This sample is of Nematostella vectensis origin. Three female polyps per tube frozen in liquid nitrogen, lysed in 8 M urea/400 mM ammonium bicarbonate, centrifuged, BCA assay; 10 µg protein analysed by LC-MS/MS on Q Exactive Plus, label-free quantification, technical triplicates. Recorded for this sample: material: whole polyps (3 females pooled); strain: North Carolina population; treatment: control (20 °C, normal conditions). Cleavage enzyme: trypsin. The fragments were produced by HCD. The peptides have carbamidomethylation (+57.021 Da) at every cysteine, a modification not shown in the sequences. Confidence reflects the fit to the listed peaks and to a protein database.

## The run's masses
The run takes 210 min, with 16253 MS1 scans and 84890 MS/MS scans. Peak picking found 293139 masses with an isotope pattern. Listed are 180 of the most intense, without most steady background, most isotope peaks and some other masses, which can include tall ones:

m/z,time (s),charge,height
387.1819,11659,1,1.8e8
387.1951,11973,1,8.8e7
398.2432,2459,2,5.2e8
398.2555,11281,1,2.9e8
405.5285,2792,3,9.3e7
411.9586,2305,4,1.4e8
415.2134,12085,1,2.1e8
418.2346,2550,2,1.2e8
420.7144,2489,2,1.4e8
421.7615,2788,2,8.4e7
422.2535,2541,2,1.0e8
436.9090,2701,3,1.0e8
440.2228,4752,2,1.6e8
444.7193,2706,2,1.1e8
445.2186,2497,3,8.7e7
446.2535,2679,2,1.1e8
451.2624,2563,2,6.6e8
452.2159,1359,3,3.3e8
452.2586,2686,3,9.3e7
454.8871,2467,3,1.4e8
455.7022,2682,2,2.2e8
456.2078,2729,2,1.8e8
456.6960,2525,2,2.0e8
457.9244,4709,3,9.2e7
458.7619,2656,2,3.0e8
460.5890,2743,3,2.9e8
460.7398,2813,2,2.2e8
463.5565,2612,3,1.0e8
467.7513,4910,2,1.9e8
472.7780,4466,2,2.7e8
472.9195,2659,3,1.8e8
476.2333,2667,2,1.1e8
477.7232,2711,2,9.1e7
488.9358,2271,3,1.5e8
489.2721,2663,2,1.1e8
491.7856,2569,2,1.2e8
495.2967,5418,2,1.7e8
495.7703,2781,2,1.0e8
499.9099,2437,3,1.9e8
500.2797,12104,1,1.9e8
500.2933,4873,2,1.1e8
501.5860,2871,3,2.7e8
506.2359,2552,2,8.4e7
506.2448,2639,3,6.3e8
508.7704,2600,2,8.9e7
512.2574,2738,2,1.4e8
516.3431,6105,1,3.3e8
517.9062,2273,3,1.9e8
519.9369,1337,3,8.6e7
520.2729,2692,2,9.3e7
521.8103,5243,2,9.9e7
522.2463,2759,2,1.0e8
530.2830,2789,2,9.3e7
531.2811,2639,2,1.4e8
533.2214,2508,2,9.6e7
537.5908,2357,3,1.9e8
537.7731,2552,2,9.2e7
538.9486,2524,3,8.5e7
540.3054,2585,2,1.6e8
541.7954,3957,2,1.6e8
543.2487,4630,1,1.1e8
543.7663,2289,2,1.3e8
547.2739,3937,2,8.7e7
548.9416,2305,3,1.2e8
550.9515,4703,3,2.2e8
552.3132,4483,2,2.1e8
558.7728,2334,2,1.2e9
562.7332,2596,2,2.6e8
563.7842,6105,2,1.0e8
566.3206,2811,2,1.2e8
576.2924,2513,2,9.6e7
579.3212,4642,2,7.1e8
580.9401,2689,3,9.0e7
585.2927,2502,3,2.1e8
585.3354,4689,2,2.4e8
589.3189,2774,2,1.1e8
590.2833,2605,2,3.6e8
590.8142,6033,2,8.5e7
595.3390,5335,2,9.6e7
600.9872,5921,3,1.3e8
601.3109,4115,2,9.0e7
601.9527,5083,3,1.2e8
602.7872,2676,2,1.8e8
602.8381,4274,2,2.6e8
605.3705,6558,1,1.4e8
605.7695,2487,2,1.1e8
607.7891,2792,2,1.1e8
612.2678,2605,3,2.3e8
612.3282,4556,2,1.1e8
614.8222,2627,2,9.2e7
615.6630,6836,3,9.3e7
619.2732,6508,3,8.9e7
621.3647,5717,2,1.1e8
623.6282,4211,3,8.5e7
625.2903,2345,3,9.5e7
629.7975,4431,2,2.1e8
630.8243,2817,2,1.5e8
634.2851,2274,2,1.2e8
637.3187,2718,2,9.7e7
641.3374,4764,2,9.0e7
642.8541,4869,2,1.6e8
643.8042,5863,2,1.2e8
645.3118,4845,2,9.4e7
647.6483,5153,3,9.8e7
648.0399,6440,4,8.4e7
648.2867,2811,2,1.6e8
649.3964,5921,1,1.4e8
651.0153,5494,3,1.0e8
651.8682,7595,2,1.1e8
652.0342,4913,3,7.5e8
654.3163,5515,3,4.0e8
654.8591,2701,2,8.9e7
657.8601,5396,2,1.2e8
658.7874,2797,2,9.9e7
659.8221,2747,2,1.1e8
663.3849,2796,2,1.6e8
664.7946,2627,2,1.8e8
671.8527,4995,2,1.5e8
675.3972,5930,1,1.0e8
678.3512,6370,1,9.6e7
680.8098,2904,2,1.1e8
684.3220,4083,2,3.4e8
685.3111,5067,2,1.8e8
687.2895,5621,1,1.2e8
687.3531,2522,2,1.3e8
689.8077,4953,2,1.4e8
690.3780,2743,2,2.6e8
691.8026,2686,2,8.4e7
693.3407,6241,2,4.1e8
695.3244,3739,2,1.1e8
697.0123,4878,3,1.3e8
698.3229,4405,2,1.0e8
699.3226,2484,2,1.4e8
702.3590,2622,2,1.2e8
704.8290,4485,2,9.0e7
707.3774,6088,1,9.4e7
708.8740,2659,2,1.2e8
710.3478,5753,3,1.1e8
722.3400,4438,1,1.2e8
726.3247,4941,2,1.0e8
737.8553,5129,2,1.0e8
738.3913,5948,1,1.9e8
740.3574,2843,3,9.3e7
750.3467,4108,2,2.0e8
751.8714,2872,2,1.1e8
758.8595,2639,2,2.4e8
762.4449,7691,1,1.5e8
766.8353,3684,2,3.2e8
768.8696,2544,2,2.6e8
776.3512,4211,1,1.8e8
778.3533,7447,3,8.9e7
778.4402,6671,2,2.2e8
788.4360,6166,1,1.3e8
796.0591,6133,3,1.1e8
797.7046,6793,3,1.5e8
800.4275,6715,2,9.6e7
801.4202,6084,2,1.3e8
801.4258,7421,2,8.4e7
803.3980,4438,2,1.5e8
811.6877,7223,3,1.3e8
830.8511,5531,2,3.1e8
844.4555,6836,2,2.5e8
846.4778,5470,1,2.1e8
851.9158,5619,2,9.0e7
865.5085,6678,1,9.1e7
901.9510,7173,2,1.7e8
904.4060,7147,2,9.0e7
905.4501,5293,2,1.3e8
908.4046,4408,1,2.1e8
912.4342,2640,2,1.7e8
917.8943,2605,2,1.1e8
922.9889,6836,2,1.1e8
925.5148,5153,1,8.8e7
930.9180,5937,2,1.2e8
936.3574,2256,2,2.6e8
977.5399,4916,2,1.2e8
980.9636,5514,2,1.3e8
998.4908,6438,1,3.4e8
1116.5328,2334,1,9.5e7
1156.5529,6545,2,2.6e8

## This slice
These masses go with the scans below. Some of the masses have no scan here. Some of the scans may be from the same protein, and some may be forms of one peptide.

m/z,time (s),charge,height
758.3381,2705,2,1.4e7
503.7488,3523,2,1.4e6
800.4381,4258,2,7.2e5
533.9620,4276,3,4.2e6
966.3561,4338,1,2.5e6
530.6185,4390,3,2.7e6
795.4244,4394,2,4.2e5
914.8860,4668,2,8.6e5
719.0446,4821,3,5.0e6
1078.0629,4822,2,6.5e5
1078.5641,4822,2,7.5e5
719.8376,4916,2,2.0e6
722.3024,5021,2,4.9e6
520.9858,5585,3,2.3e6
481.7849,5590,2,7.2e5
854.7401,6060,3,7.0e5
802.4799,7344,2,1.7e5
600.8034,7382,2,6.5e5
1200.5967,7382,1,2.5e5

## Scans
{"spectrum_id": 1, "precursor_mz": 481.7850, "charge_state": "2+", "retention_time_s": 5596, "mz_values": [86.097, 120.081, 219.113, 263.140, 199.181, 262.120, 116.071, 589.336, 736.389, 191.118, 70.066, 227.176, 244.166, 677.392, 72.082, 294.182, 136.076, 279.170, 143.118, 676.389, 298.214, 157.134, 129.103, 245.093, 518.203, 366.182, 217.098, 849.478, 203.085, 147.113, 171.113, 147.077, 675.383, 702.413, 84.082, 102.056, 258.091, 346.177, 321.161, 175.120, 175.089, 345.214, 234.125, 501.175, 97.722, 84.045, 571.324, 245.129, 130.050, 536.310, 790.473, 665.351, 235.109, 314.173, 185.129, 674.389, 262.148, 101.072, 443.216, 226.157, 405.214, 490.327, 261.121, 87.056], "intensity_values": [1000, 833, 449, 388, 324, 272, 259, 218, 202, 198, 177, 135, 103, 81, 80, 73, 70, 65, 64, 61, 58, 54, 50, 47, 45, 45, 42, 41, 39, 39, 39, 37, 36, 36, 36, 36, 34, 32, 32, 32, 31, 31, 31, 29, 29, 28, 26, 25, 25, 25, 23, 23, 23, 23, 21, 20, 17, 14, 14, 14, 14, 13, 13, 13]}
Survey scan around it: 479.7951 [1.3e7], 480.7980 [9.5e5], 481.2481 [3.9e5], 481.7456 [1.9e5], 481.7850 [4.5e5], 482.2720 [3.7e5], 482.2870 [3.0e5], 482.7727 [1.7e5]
Peak labels: Imm-E-H2O = 84.045, Imm-K-NH3 = 84.082, Imm-L/I = 86.097, Imm-E = 102.056, Imm-F = 120.081, y1-H2O = 129.103, y1 = 147.113, int. LA-CO = 157.134, int. LA = 185.129, a2 = 199.181, b2 = 227.176, y2 = 294.182, b3 = 298.214, int. LAE = 314.173, y3-H2O = 405.214, int. AELE = 443.216, y4 = 536.310, y5 = 665.351, y6 = 736.389, y7 = 849.478
Ranked matches:
- LLAELEFK 99%

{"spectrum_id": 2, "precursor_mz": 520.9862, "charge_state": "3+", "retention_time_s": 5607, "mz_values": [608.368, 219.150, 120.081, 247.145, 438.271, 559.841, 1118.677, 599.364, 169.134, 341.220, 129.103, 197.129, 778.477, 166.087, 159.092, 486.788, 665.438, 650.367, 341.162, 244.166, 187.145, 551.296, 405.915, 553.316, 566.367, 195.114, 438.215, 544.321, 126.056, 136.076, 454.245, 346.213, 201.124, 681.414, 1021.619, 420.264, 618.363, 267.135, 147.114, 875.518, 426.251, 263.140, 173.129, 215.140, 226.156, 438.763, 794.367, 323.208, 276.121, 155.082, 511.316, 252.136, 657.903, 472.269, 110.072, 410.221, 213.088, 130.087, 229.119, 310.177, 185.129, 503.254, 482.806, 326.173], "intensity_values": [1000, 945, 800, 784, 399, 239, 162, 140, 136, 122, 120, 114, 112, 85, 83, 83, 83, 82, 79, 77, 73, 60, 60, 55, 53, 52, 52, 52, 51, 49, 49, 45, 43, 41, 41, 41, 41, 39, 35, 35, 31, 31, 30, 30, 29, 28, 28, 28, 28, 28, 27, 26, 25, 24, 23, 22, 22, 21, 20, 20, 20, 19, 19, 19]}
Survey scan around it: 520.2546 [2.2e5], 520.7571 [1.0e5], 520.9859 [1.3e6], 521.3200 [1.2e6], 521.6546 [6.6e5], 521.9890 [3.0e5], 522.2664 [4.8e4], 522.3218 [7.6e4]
Peak labels: Imm-F = 120.081, y1-H2O = 129.103, y1-NH3 = 130.087, y1 = 147.114, int. PG = 155.082, Imm-W = 159.092, int. VP-CO = 169.134, int. PP = 195.114, int. VP = 197.129, a2 = 219.150, y2-H2O = 226.156, y2 = 244.166, b2 = 247.145, int. PPG = 252.136, y3-H2O = 323.208, int. PGW = 341.162, y3 = 341.220, b3 = 346.213, y11³⁺ = 405.915, y4-H2O = 420.264, int. PPGW = 438.215, y4 = 438.271, int. PGWI = 454.245, y8²⁺ = 482.806, y9²⁺ = 511.316, int. PPGWI = 551.296, int. PGWIV = 553.316, y10²⁺ = 559.841, y5 = 566.367, y11²⁺ = 608.368, int. PPGWIV = 650.367, y12²⁺ = 657.903, y6 = 665.438, int. PGWIVK = 681.414, y9 = 1021.619, y10 = 1118.677
Ranked matches:
- VFVPPGWIVKPPPK 99%

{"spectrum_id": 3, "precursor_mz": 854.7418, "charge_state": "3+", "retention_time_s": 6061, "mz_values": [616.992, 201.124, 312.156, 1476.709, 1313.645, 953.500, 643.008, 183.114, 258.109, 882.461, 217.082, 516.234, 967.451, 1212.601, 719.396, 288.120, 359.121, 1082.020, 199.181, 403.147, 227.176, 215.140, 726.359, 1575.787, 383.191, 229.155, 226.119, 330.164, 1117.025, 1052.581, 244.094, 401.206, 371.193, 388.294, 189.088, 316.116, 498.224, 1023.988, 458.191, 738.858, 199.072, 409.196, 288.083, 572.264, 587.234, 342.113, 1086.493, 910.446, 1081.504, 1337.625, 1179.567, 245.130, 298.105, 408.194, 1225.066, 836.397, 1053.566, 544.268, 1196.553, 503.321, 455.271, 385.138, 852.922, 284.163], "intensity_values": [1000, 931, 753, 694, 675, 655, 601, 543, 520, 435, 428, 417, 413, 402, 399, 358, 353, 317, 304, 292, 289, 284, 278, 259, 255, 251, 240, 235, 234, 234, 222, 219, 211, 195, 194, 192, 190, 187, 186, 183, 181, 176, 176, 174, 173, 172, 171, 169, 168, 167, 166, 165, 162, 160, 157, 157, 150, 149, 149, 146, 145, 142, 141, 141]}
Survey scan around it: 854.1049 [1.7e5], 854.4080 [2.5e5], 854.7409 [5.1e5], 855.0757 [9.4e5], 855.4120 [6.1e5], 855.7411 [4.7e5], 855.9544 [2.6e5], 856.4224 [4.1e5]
Peak labels: b2-H2O = 183.114, int. SE-CO = 189.088, int. SE-H2O = 199.072, b2 = 201.124, int. SE = 217.082, int. DGA = 244.094, int. DDG = 288.083, int. SEA = 288.120, int. EAD-H2O = 298.105, b3-H2O = 312.156, int. EAD = 316.116, b3 = 330.164, int. DDGA = 359.121, b4-H2O = 383.191, y3 = 388.294, b4 = 401.206, int. SEAD = 403.147, b5-H2O = 498.224, y4 = 503.321, b5 = 516.234, y6 = 719.396, y12²⁺ = 738.858, y7 = 882.461, y8 = 953.500, y17²⁺ = 967.451, y18²⁺ = 1023.988, y19²⁺ = 1081.504, b11 = 1086.493, y20²⁺ = 1117.025, y10 = 1212.601, y22²⁺ = 1225.066, y11 = 1313.645, y12 = 1476.709, y13 = 1575.787
Ranked matches:
- LSEADIDDGAVYTCVAYTDDKLK 99%

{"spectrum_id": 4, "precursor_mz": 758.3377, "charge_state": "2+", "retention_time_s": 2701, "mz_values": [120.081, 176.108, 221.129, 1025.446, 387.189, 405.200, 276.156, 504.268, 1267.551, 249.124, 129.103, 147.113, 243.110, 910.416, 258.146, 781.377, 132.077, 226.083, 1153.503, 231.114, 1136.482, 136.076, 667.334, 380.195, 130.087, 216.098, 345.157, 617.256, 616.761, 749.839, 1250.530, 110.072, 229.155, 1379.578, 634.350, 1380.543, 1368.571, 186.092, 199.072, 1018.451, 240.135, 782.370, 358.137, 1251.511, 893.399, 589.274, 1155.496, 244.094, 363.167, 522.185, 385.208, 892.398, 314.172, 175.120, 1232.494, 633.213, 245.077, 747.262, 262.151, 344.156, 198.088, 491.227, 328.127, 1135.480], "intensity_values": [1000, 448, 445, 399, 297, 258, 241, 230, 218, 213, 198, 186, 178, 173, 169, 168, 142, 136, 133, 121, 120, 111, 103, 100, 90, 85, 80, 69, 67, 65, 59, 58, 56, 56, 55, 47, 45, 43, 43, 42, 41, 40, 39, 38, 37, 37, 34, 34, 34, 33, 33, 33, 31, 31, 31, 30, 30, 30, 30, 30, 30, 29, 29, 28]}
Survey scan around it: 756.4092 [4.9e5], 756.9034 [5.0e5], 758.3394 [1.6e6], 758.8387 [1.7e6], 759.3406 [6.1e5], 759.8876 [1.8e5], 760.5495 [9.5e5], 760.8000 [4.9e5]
Peak labels: Imm-F = 120.081, y1-H2O = 129.103, y1-NH3 = 130.087, Imm-Y = 136.076, y1 = 147.113, int. TN-H2O = 198.088, int. TN = 216.098, a2 = 221.129, b2-H2O = 231.114, int. NQ = 243.110, int. QD = 244.094, int. DE = 245.077, b2 = 249.124, y2-H2O = 258.146, y2 = 276.156, int. TNQ = 344.156, b3-H2O = 345.157, int. NQD = 358.137, b3 = 363.167, y3-H2O = 387.189, y3 = 405.200, b4 = 491.227, y4 = 504.268, int. DENY = 522.185, y5 = 667.334, y6 = 781.377, y7-NH3 = 893.399, y7 = 910.416, y8 = 1025.446, y9-NH3 = 1136.482, y9 = 1153.503, y10-NH3 = 1250.530, y10 = 1267.551
Ranked matches:
- FTNQDENYVEEK 99%

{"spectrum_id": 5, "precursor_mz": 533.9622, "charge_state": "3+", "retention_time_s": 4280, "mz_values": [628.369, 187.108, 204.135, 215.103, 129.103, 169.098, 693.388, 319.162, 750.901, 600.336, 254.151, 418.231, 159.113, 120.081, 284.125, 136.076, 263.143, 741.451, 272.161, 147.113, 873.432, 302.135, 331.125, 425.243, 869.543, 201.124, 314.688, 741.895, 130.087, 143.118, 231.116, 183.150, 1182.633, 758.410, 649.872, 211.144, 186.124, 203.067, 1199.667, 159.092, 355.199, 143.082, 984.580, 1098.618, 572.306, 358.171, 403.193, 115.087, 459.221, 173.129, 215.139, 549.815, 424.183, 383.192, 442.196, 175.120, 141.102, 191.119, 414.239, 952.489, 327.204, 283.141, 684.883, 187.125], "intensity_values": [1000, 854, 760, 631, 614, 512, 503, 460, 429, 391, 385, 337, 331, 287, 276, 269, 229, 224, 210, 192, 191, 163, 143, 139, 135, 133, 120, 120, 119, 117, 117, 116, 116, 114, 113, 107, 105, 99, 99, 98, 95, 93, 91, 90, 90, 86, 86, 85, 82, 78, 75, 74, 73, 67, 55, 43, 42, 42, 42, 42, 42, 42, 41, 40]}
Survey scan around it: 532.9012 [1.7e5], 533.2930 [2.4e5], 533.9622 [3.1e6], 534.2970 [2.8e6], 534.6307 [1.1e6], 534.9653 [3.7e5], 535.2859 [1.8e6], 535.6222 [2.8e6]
Peak labels: y1-H2O = 129.103, y1-NH3 = 130.087, y1 = 147.113, int. VT-CO = 173.129, int. LP-CO = 183.150, y2-H2O = 186.124, a2 = 187.108, int. VT = 201.124, int. DS = 203.067, y2 = 204.135, int. LP = 211.144, b2 = 215.103, b3-H2O = 284.125, b3 = 302.135, y6²⁺ = 314.688, y3 = 319.162, int. TND = 331.125, int. NDK = 358.171, b4-H2O = 383.192, y4 = 418.231, int. PIVD = 425.243, int. TNDK = 459.221, y10²⁺ = 549.815, y11²⁺ = 600.336, y6 = 628.369, y12²⁺ = 649.872, y13²⁺ = 693.388, y7 = 741.451, y14-H2O²⁺ = 741.895, y14²⁺ = 750.901, y8 = 869.543, y9 = 984.580, y10 = 1098.618, b11 = 1182.633, y11 = 1199.667
Ranked matches:
- VDSVTNDKLPIVDGK 99%

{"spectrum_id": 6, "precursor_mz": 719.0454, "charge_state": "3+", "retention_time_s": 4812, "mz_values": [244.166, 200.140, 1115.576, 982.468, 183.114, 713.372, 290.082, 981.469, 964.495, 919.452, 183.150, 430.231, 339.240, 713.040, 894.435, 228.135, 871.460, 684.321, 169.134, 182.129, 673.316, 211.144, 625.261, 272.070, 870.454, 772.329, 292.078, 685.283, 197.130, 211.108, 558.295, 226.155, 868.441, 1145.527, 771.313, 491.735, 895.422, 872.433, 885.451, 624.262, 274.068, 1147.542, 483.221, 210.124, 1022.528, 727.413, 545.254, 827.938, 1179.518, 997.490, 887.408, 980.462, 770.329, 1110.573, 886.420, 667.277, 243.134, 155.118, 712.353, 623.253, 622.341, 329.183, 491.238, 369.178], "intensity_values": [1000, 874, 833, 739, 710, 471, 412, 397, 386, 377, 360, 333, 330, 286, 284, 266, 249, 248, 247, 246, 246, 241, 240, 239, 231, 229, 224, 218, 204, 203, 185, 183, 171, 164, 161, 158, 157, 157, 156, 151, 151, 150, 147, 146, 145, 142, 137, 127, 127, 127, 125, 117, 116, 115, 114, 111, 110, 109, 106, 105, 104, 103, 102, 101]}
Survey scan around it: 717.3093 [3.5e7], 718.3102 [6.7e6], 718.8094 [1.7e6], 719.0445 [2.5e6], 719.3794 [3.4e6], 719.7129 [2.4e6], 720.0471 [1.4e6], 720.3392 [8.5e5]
Peak labels: int. PV-CO = 169.134, int. PL-CO = 183.150, int. PV = 197.130, a2 = 200.140, b2-H2O = 210.124, b2-NH3 = 211.108, int. PL = 211.144, y2-H2O = 226.155, b2 = 228.135, y2 = 244.166, int. PLK = 339.240, b4-NH3 = 369.178, y4 = 430.231, b5-H2O = 483.221, y5 = 545.254, y10²⁺ = 558.295, y11²⁺ = 622.341, y6 = 673.316, b7-NH3 = 685.283, prec-H2O³⁺ = 713.040, prec-NH3³⁺ = 713.372, y13²⁺ = 727.413, y15²⁺ = 827.938, y16²⁺ = 885.451, b9-H2O = 894.435, b9-NH3 = 895.422, y8 = 919.452, y18²⁺ = 964.495, b10-H2O = 1022.528, y10 = 1115.576
Ranked matches:
- QVGTDNSPLKPVFVQDGEPK 99%

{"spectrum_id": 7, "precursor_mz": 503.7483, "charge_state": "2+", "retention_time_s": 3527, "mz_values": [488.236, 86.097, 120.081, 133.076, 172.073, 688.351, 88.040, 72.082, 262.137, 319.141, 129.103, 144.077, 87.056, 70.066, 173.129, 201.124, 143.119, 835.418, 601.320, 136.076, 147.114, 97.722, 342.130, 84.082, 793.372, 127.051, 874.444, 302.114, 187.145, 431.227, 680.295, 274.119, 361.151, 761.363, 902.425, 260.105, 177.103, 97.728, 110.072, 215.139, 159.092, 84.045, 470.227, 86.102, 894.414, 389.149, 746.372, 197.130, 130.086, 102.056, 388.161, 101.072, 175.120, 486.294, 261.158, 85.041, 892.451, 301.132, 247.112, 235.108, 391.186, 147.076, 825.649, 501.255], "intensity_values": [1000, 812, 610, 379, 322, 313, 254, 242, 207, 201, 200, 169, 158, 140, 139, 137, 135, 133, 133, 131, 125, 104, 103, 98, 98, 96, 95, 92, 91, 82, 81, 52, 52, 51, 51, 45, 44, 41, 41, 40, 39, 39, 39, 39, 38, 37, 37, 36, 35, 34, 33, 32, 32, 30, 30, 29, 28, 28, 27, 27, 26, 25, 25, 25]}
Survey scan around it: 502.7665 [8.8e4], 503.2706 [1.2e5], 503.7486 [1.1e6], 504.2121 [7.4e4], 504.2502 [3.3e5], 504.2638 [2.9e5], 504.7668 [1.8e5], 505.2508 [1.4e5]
Peak labels: Imm-P = 70.066, Imm-E-H2O = 84.045, Imm-K-NH3 = 84.082, Imm-L/I = 86.097, a1 = 87.056, Imm-D = 88.040, Imm-E = 102.056, Imm-F = 120.081, y1-H2O = 129.103, y1-NH3 = 130.086, a2 = 144.077, y1 = 147.114, b2 = 172.073, int. SI-CO = 173.129, int. SI = 201.124, int. FS = 235.108, y2 = 262.137, b3-H2O = 301.132, b3-NH3 = 302.114, b3 = 319.141, int. PED = 342.130, b4-H2O = 388.161, b4-NH3 = 389.149, y3 = 391.186, y4-H2O = 470.227, y4 = 488.236, b5-H2O = 501.255, y5 = 601.320, y6 = 688.351, y7 = 835.418, y8-H2O = 874.444, y8 = 892.451
Ranked matches:
- NGFSIPEDK 99%

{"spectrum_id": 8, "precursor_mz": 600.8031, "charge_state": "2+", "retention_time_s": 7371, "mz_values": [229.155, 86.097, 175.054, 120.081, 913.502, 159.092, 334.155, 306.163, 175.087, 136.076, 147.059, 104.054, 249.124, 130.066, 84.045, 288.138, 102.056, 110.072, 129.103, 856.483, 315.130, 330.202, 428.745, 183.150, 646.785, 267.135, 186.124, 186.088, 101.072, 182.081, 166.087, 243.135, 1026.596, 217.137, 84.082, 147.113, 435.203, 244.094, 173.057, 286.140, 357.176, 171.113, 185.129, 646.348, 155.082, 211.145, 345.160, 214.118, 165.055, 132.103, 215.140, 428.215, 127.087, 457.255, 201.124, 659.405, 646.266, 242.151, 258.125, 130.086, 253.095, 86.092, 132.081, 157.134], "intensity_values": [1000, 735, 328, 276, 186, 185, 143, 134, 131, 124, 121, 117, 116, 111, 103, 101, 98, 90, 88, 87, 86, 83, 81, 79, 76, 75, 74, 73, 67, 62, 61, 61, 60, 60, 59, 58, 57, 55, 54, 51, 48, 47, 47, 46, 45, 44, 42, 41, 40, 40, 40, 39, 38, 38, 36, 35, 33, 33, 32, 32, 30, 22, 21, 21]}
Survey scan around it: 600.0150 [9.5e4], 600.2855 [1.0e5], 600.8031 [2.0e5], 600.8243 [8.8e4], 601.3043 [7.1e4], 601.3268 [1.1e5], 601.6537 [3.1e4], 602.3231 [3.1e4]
Peak labels: Imm-E-H2O = 84.045, Imm-L/I = 86.097, Imm-E = 102.056, y1 = 132.103, Imm-W = 159.092, b2 = 186.088, y2-H2O = 211.145, y2 = 229.155, b3 = 315.130, y3 = 330.202, int. NEL = 357.176, b4 = 428.215
Ranked matches:
- ANELDAAWTPL 99%

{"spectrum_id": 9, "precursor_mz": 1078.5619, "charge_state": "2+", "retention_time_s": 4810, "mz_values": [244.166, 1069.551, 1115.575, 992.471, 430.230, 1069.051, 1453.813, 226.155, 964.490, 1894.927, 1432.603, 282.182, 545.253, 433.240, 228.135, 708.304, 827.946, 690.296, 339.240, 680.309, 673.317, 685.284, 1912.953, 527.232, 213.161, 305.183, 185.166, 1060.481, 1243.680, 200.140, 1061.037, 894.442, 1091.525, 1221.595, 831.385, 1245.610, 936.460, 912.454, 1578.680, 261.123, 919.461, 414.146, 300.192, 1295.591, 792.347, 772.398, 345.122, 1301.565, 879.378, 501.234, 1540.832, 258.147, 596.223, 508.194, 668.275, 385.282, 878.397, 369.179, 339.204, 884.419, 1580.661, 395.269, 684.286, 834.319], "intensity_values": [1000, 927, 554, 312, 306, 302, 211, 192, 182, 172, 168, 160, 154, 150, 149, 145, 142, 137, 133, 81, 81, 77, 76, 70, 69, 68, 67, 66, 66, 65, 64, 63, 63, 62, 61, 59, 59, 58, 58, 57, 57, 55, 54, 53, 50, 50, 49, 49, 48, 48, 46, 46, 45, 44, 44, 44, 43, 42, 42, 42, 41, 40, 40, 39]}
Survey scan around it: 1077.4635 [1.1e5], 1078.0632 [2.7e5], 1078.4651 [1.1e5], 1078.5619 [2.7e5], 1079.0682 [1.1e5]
Peak labels: a2 = 200.140, y2-H2O = 226.155, b2 = 228.135, y2 = 244.166, int. VGT = 258.147, int. PLK = 339.240, b4-NH3 = 369.179, y4 = 430.230, b5 = 501.234, y5 = 545.253, y6 = 673.317, b7-H2O = 684.286, b7-NH3 = 685.284, y7 = 772.398, y15²⁺ = 827.946, b9-H2O = 894.442, b9 = 912.454, y8 = 919.461, y18²⁺ = 964.490, prec-H2O²⁺ = 1069.051, prec-NH3²⁺ = 1069.551, y10 = 1115.575, y11 = 1243.680, y13 = 1453.813, y14 = 1540.832, b18-NH3 = 1894.927
Ranked matches:
- QVGTDNSPLKPVFVQDGEPK isolated at M+1 99%

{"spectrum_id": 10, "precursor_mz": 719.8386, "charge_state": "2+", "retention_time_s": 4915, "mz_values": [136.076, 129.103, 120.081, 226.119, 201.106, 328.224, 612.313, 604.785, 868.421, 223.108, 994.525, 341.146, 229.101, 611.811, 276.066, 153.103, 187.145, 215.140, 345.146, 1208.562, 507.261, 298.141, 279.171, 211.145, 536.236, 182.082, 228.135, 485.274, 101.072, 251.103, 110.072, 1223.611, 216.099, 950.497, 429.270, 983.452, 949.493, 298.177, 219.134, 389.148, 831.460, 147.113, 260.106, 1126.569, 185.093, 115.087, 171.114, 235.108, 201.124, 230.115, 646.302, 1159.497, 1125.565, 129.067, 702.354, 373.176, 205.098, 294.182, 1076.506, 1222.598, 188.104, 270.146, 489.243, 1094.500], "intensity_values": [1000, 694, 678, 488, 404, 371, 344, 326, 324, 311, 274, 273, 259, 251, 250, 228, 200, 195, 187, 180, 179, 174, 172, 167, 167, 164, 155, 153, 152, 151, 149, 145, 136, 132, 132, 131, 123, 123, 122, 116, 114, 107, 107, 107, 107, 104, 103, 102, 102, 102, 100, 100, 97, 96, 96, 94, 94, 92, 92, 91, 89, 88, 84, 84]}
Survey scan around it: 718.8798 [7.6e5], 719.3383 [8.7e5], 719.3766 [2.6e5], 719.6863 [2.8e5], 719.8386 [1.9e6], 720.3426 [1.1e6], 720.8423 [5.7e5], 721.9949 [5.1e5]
Peak labels: Imm-Q = 101.072, Imm-F = 120.081, Imm-Y = 136.076, y1 = 182.082, a2 = 188.104, b2 = 216.099, y2 = 345.146, b4-H2O = 489.243, b4 = 507.261, b10-H2O = 1076.506
Ranked matches:
- NTKYPQFGASYY 50%
- other 50%

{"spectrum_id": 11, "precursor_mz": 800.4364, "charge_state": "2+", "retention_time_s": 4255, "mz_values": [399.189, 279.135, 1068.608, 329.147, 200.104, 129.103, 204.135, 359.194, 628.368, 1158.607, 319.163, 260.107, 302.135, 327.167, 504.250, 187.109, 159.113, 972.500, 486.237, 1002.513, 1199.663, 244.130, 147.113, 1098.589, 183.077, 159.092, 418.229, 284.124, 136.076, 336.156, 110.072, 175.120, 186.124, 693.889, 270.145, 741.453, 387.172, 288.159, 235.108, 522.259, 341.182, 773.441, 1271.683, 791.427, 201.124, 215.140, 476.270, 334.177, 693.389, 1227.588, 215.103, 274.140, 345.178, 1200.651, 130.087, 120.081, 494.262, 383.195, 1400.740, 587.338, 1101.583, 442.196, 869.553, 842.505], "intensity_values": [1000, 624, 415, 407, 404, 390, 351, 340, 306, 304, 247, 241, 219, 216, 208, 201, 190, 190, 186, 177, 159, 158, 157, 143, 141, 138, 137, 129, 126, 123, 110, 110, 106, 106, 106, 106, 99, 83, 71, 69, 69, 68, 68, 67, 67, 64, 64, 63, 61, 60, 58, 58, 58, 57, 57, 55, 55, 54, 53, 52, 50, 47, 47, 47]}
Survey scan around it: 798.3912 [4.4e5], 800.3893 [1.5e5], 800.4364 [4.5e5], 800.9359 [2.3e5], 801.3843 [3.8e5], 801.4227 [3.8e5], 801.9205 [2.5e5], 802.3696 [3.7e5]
The same neutral mass as scan 5, at another charge and at about the same time. Shared peaks include scan 5's y2, y3, y4, y6, y7, y8, y11 and y13²⁺.
Peak labels: y1-H2O = 129.103, y1-NH3 = 130.087, y1 = 147.113, y2-H2O = 186.124, a2 = 187.109, y2 = 204.135, b2 = 215.103, a3 = 274.140, b3-H2O = 284.124, b3 = 302.135, y3 = 319.163, b4-H2O = 383.195, y4 = 418.229, y6 = 628.368, y13²⁺ = 693.389, y7 = 741.453, prec-H2O²⁺ = 791.427, y8 = 869.553, b9 = 972.500, y11 = 1199.663
Ranked matches:
- VDSVTNDKLPIVDGK 99%

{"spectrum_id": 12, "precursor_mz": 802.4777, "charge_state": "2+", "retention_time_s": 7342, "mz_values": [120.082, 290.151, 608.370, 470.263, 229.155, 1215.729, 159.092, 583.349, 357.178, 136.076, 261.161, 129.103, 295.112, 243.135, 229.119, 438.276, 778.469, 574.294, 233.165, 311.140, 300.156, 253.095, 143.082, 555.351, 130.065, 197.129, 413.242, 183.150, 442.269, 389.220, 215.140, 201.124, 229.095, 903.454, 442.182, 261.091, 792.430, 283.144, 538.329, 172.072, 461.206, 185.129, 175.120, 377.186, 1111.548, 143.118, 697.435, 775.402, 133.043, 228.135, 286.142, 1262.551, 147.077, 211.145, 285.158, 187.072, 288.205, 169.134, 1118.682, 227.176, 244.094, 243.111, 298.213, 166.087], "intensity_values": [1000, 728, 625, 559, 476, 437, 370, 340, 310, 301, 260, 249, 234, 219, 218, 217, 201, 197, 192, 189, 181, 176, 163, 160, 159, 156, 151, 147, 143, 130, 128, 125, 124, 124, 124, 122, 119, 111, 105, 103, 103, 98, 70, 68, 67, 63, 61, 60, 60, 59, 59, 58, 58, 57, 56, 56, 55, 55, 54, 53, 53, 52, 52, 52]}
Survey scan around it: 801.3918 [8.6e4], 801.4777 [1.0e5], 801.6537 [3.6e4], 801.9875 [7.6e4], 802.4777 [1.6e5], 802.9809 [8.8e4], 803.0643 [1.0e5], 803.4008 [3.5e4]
Peak labels: Imm-F = 120.082, y1-H2O = 129.103, b1 = 143.082, Imm-W = 159.092, b2 = 290.151, b3 = 389.220, y4 = 438.276, y11²⁺ = 608.370, y10 = 1118.682, y11 = 1215.729
Ranked matches:
- (carb)-VFVPPGWIVKPPPK 30%
- other 70%

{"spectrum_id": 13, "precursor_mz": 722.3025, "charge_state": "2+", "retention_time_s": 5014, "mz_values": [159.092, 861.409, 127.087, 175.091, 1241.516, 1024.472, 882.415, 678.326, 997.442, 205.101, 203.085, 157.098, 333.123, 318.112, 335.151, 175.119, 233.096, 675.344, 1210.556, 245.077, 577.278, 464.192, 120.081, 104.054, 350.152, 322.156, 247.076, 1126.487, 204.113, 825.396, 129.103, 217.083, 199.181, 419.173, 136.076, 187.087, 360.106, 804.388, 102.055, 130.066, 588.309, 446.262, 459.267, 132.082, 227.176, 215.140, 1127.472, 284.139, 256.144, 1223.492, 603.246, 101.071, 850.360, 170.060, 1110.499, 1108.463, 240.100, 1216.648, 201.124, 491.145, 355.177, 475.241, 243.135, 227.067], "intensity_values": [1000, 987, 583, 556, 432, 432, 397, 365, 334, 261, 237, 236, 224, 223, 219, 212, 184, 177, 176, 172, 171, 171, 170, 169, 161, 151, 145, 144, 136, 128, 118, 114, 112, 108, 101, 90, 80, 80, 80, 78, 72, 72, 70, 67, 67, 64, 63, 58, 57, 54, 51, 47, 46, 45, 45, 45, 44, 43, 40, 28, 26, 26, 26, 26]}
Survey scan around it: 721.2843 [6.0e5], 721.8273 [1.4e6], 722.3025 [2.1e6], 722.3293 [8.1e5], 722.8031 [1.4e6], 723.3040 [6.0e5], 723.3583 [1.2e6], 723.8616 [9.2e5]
Peak labels: Imm-E = 102.055, Imm-M = 104.054, Imm-F = 120.081, a2 = 175.091, y1 = 175.119, b2 = 203.085, b3 = 318.112, y2 = 335.151, int. DED = 360.106, y3 = 464.192, int. MDED = 491.145, y4 = 577.278, y5 = 678.326, y6 = 825.396, y7 = 882.415, y8 = 997.442, y9 = 1126.487, y10-H2O = 1223.492, y10 = 1241.516
Ranked matches:
- AMDEDGFTLECR 99%

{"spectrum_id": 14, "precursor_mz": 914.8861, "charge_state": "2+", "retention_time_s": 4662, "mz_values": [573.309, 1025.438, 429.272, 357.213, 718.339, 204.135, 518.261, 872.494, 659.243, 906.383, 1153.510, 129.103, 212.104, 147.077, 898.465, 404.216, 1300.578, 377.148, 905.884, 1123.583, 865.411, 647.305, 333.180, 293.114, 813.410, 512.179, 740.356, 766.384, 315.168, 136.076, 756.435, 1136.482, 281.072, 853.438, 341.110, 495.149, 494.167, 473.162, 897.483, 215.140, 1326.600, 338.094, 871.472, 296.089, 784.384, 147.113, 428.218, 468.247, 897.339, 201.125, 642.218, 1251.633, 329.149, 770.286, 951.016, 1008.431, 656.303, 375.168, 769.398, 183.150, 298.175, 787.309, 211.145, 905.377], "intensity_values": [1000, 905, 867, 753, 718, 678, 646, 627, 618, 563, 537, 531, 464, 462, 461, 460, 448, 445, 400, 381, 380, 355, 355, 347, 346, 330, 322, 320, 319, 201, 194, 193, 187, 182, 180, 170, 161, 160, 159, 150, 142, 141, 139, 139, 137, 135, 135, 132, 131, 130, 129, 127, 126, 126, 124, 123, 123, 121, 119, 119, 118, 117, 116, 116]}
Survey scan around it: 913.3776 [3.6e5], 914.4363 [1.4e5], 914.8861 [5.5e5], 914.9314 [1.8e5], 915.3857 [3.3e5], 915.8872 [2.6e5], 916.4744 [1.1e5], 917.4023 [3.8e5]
Peak labels: y1-H2O = 129.103, y1 = 147.113, y2 = 204.135, y3-H2O = 315.168, y3 = 333.180, b3-NH3 = 341.110, y4 = 404.216, b5-NH3 = 512.179, y5 = 518.261, y6 = 647.305, b6-NH3 = 659.243, y7 = 718.339, b7-NH3 = 787.309, y8 = 865.411, prec-H2O²⁺ = 905.884, prec-NH3²⁺ = 906.383, y9-NH3 = 1008.431, y9 = 1025.438, y10-NH3 = 1136.482, y10 = 1153.510, y11 = 1300.578
Ranked matches:
- QDNGNFQCFAENAEGK 99%

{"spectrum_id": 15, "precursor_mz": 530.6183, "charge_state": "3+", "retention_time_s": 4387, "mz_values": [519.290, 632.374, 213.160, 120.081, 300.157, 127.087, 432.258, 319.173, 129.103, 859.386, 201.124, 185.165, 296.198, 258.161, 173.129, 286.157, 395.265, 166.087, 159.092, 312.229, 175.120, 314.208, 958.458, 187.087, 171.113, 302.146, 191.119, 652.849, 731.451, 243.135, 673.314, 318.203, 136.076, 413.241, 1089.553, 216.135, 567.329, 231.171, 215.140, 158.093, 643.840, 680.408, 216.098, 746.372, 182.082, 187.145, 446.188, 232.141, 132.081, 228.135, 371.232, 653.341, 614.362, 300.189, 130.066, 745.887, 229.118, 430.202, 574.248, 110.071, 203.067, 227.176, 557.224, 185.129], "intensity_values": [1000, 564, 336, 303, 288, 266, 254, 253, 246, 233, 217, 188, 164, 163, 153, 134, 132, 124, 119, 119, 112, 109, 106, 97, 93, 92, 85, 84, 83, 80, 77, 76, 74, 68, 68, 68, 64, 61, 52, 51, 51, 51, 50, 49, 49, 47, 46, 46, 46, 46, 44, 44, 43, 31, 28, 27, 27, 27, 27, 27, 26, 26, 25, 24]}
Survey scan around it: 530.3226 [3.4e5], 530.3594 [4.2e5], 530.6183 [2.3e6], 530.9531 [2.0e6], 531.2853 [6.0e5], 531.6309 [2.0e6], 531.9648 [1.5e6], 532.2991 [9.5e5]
Peak labels: y1-NH3 = 158.093, Imm-W = 159.092, int. LS-CO = 173.129, y1 = 175.120, int. VL-CO = 185.165, int. LS = 201.124, int. VL = 213.160, int. SK = 216.135, int. QV = 228.135, y2 = 232.141, a2 = 258.161, b2 = 286.157, int. LSI-H2O = 296.198, y3-NH3 = 302.146, int. LSI = 314.208, y3 = 319.173, b7²⁺ = 430.202, y4 = 432.258, int. SKDD = 446.188, y5 = 519.290, y6-H2O = 614.362, y6 = 632.374, y12-H2O²⁺ = 643.840, y12²⁺ = 652.849, y7 = 731.451, y13²⁺ = 745.887, b7 = 859.386, b8 = 958.458, y10 = 1089.553
Ranked matches:
- VWSKDDQVLSISGR 99%

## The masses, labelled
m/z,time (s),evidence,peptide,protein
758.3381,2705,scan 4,FTNQDENYVEEK,Neuroglian (A7RT95)
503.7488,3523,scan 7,NGFSIPEDK,Neuroglian (A7RT95)
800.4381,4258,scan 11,VDSVTNDKLPIVDGK,Neuroglian (A7RT95)
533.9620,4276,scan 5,VDSVTNDKLPIVDGK,Neuroglian (A7RT95)
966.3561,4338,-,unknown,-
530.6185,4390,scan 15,VWSKDDQVLSISGR,Neuroglian (A7RT95)
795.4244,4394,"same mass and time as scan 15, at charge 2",VWSKDDQVLSISGR,Neuroglian (A7RT95)
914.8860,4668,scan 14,QDNGNFQCFAENAEGK,Neuroglian (A7RT95)
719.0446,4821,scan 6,QVGTDNSPLKPVFVQDGEPK,Neuroglian (A7RT95)
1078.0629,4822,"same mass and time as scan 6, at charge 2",QVGTDNSPLKPVFVQDGEPK,Neuroglian (A7RT95)
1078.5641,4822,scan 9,QVGTDNSPLKPVFVQDGEPK isolated at M+1,Neuroglian (A7RT95)
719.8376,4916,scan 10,NTKYPQFGASYY (uncertain),"Neuroglian (A7RT95), if the peptide is right"
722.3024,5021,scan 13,AMDEDGFTLECR,Neuroglian (A7RT95)
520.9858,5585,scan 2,VFVPPGWIVKPPPK,Neuroglian (A7RT95)
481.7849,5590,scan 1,LLAELEFK,Neuroglian (A7RT95)
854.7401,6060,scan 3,LSEADIDDGAVYTCVAYTDDKLK,Neuroglian (A7RT95)
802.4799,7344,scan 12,(carb)-VFVPPGWIVKPPPK (only a guess),"Neuroglian (A7RT95), if the peptide is right"
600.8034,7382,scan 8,ANELDAAWTPL,Neuroglian (A7RT95)
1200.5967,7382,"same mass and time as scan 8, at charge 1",ANELDAAWTPL,Neuroglian (A7RT95)

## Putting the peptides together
- Scans 1, 2, 3, 4, 5, 6, 7, 8, 9, 11, 13, 14 and 15: 11 peptides of Neuroglian (NEMVEDRAFT_v1g240518, A7RT95). These scans cover residues 96-107, 124-131, 154-169, 185-196, 296-315, 347-370, 409-422, 536-549, 656-678 and 809-819 of its 1349 residues. Scans 10 and 12 may belong here too.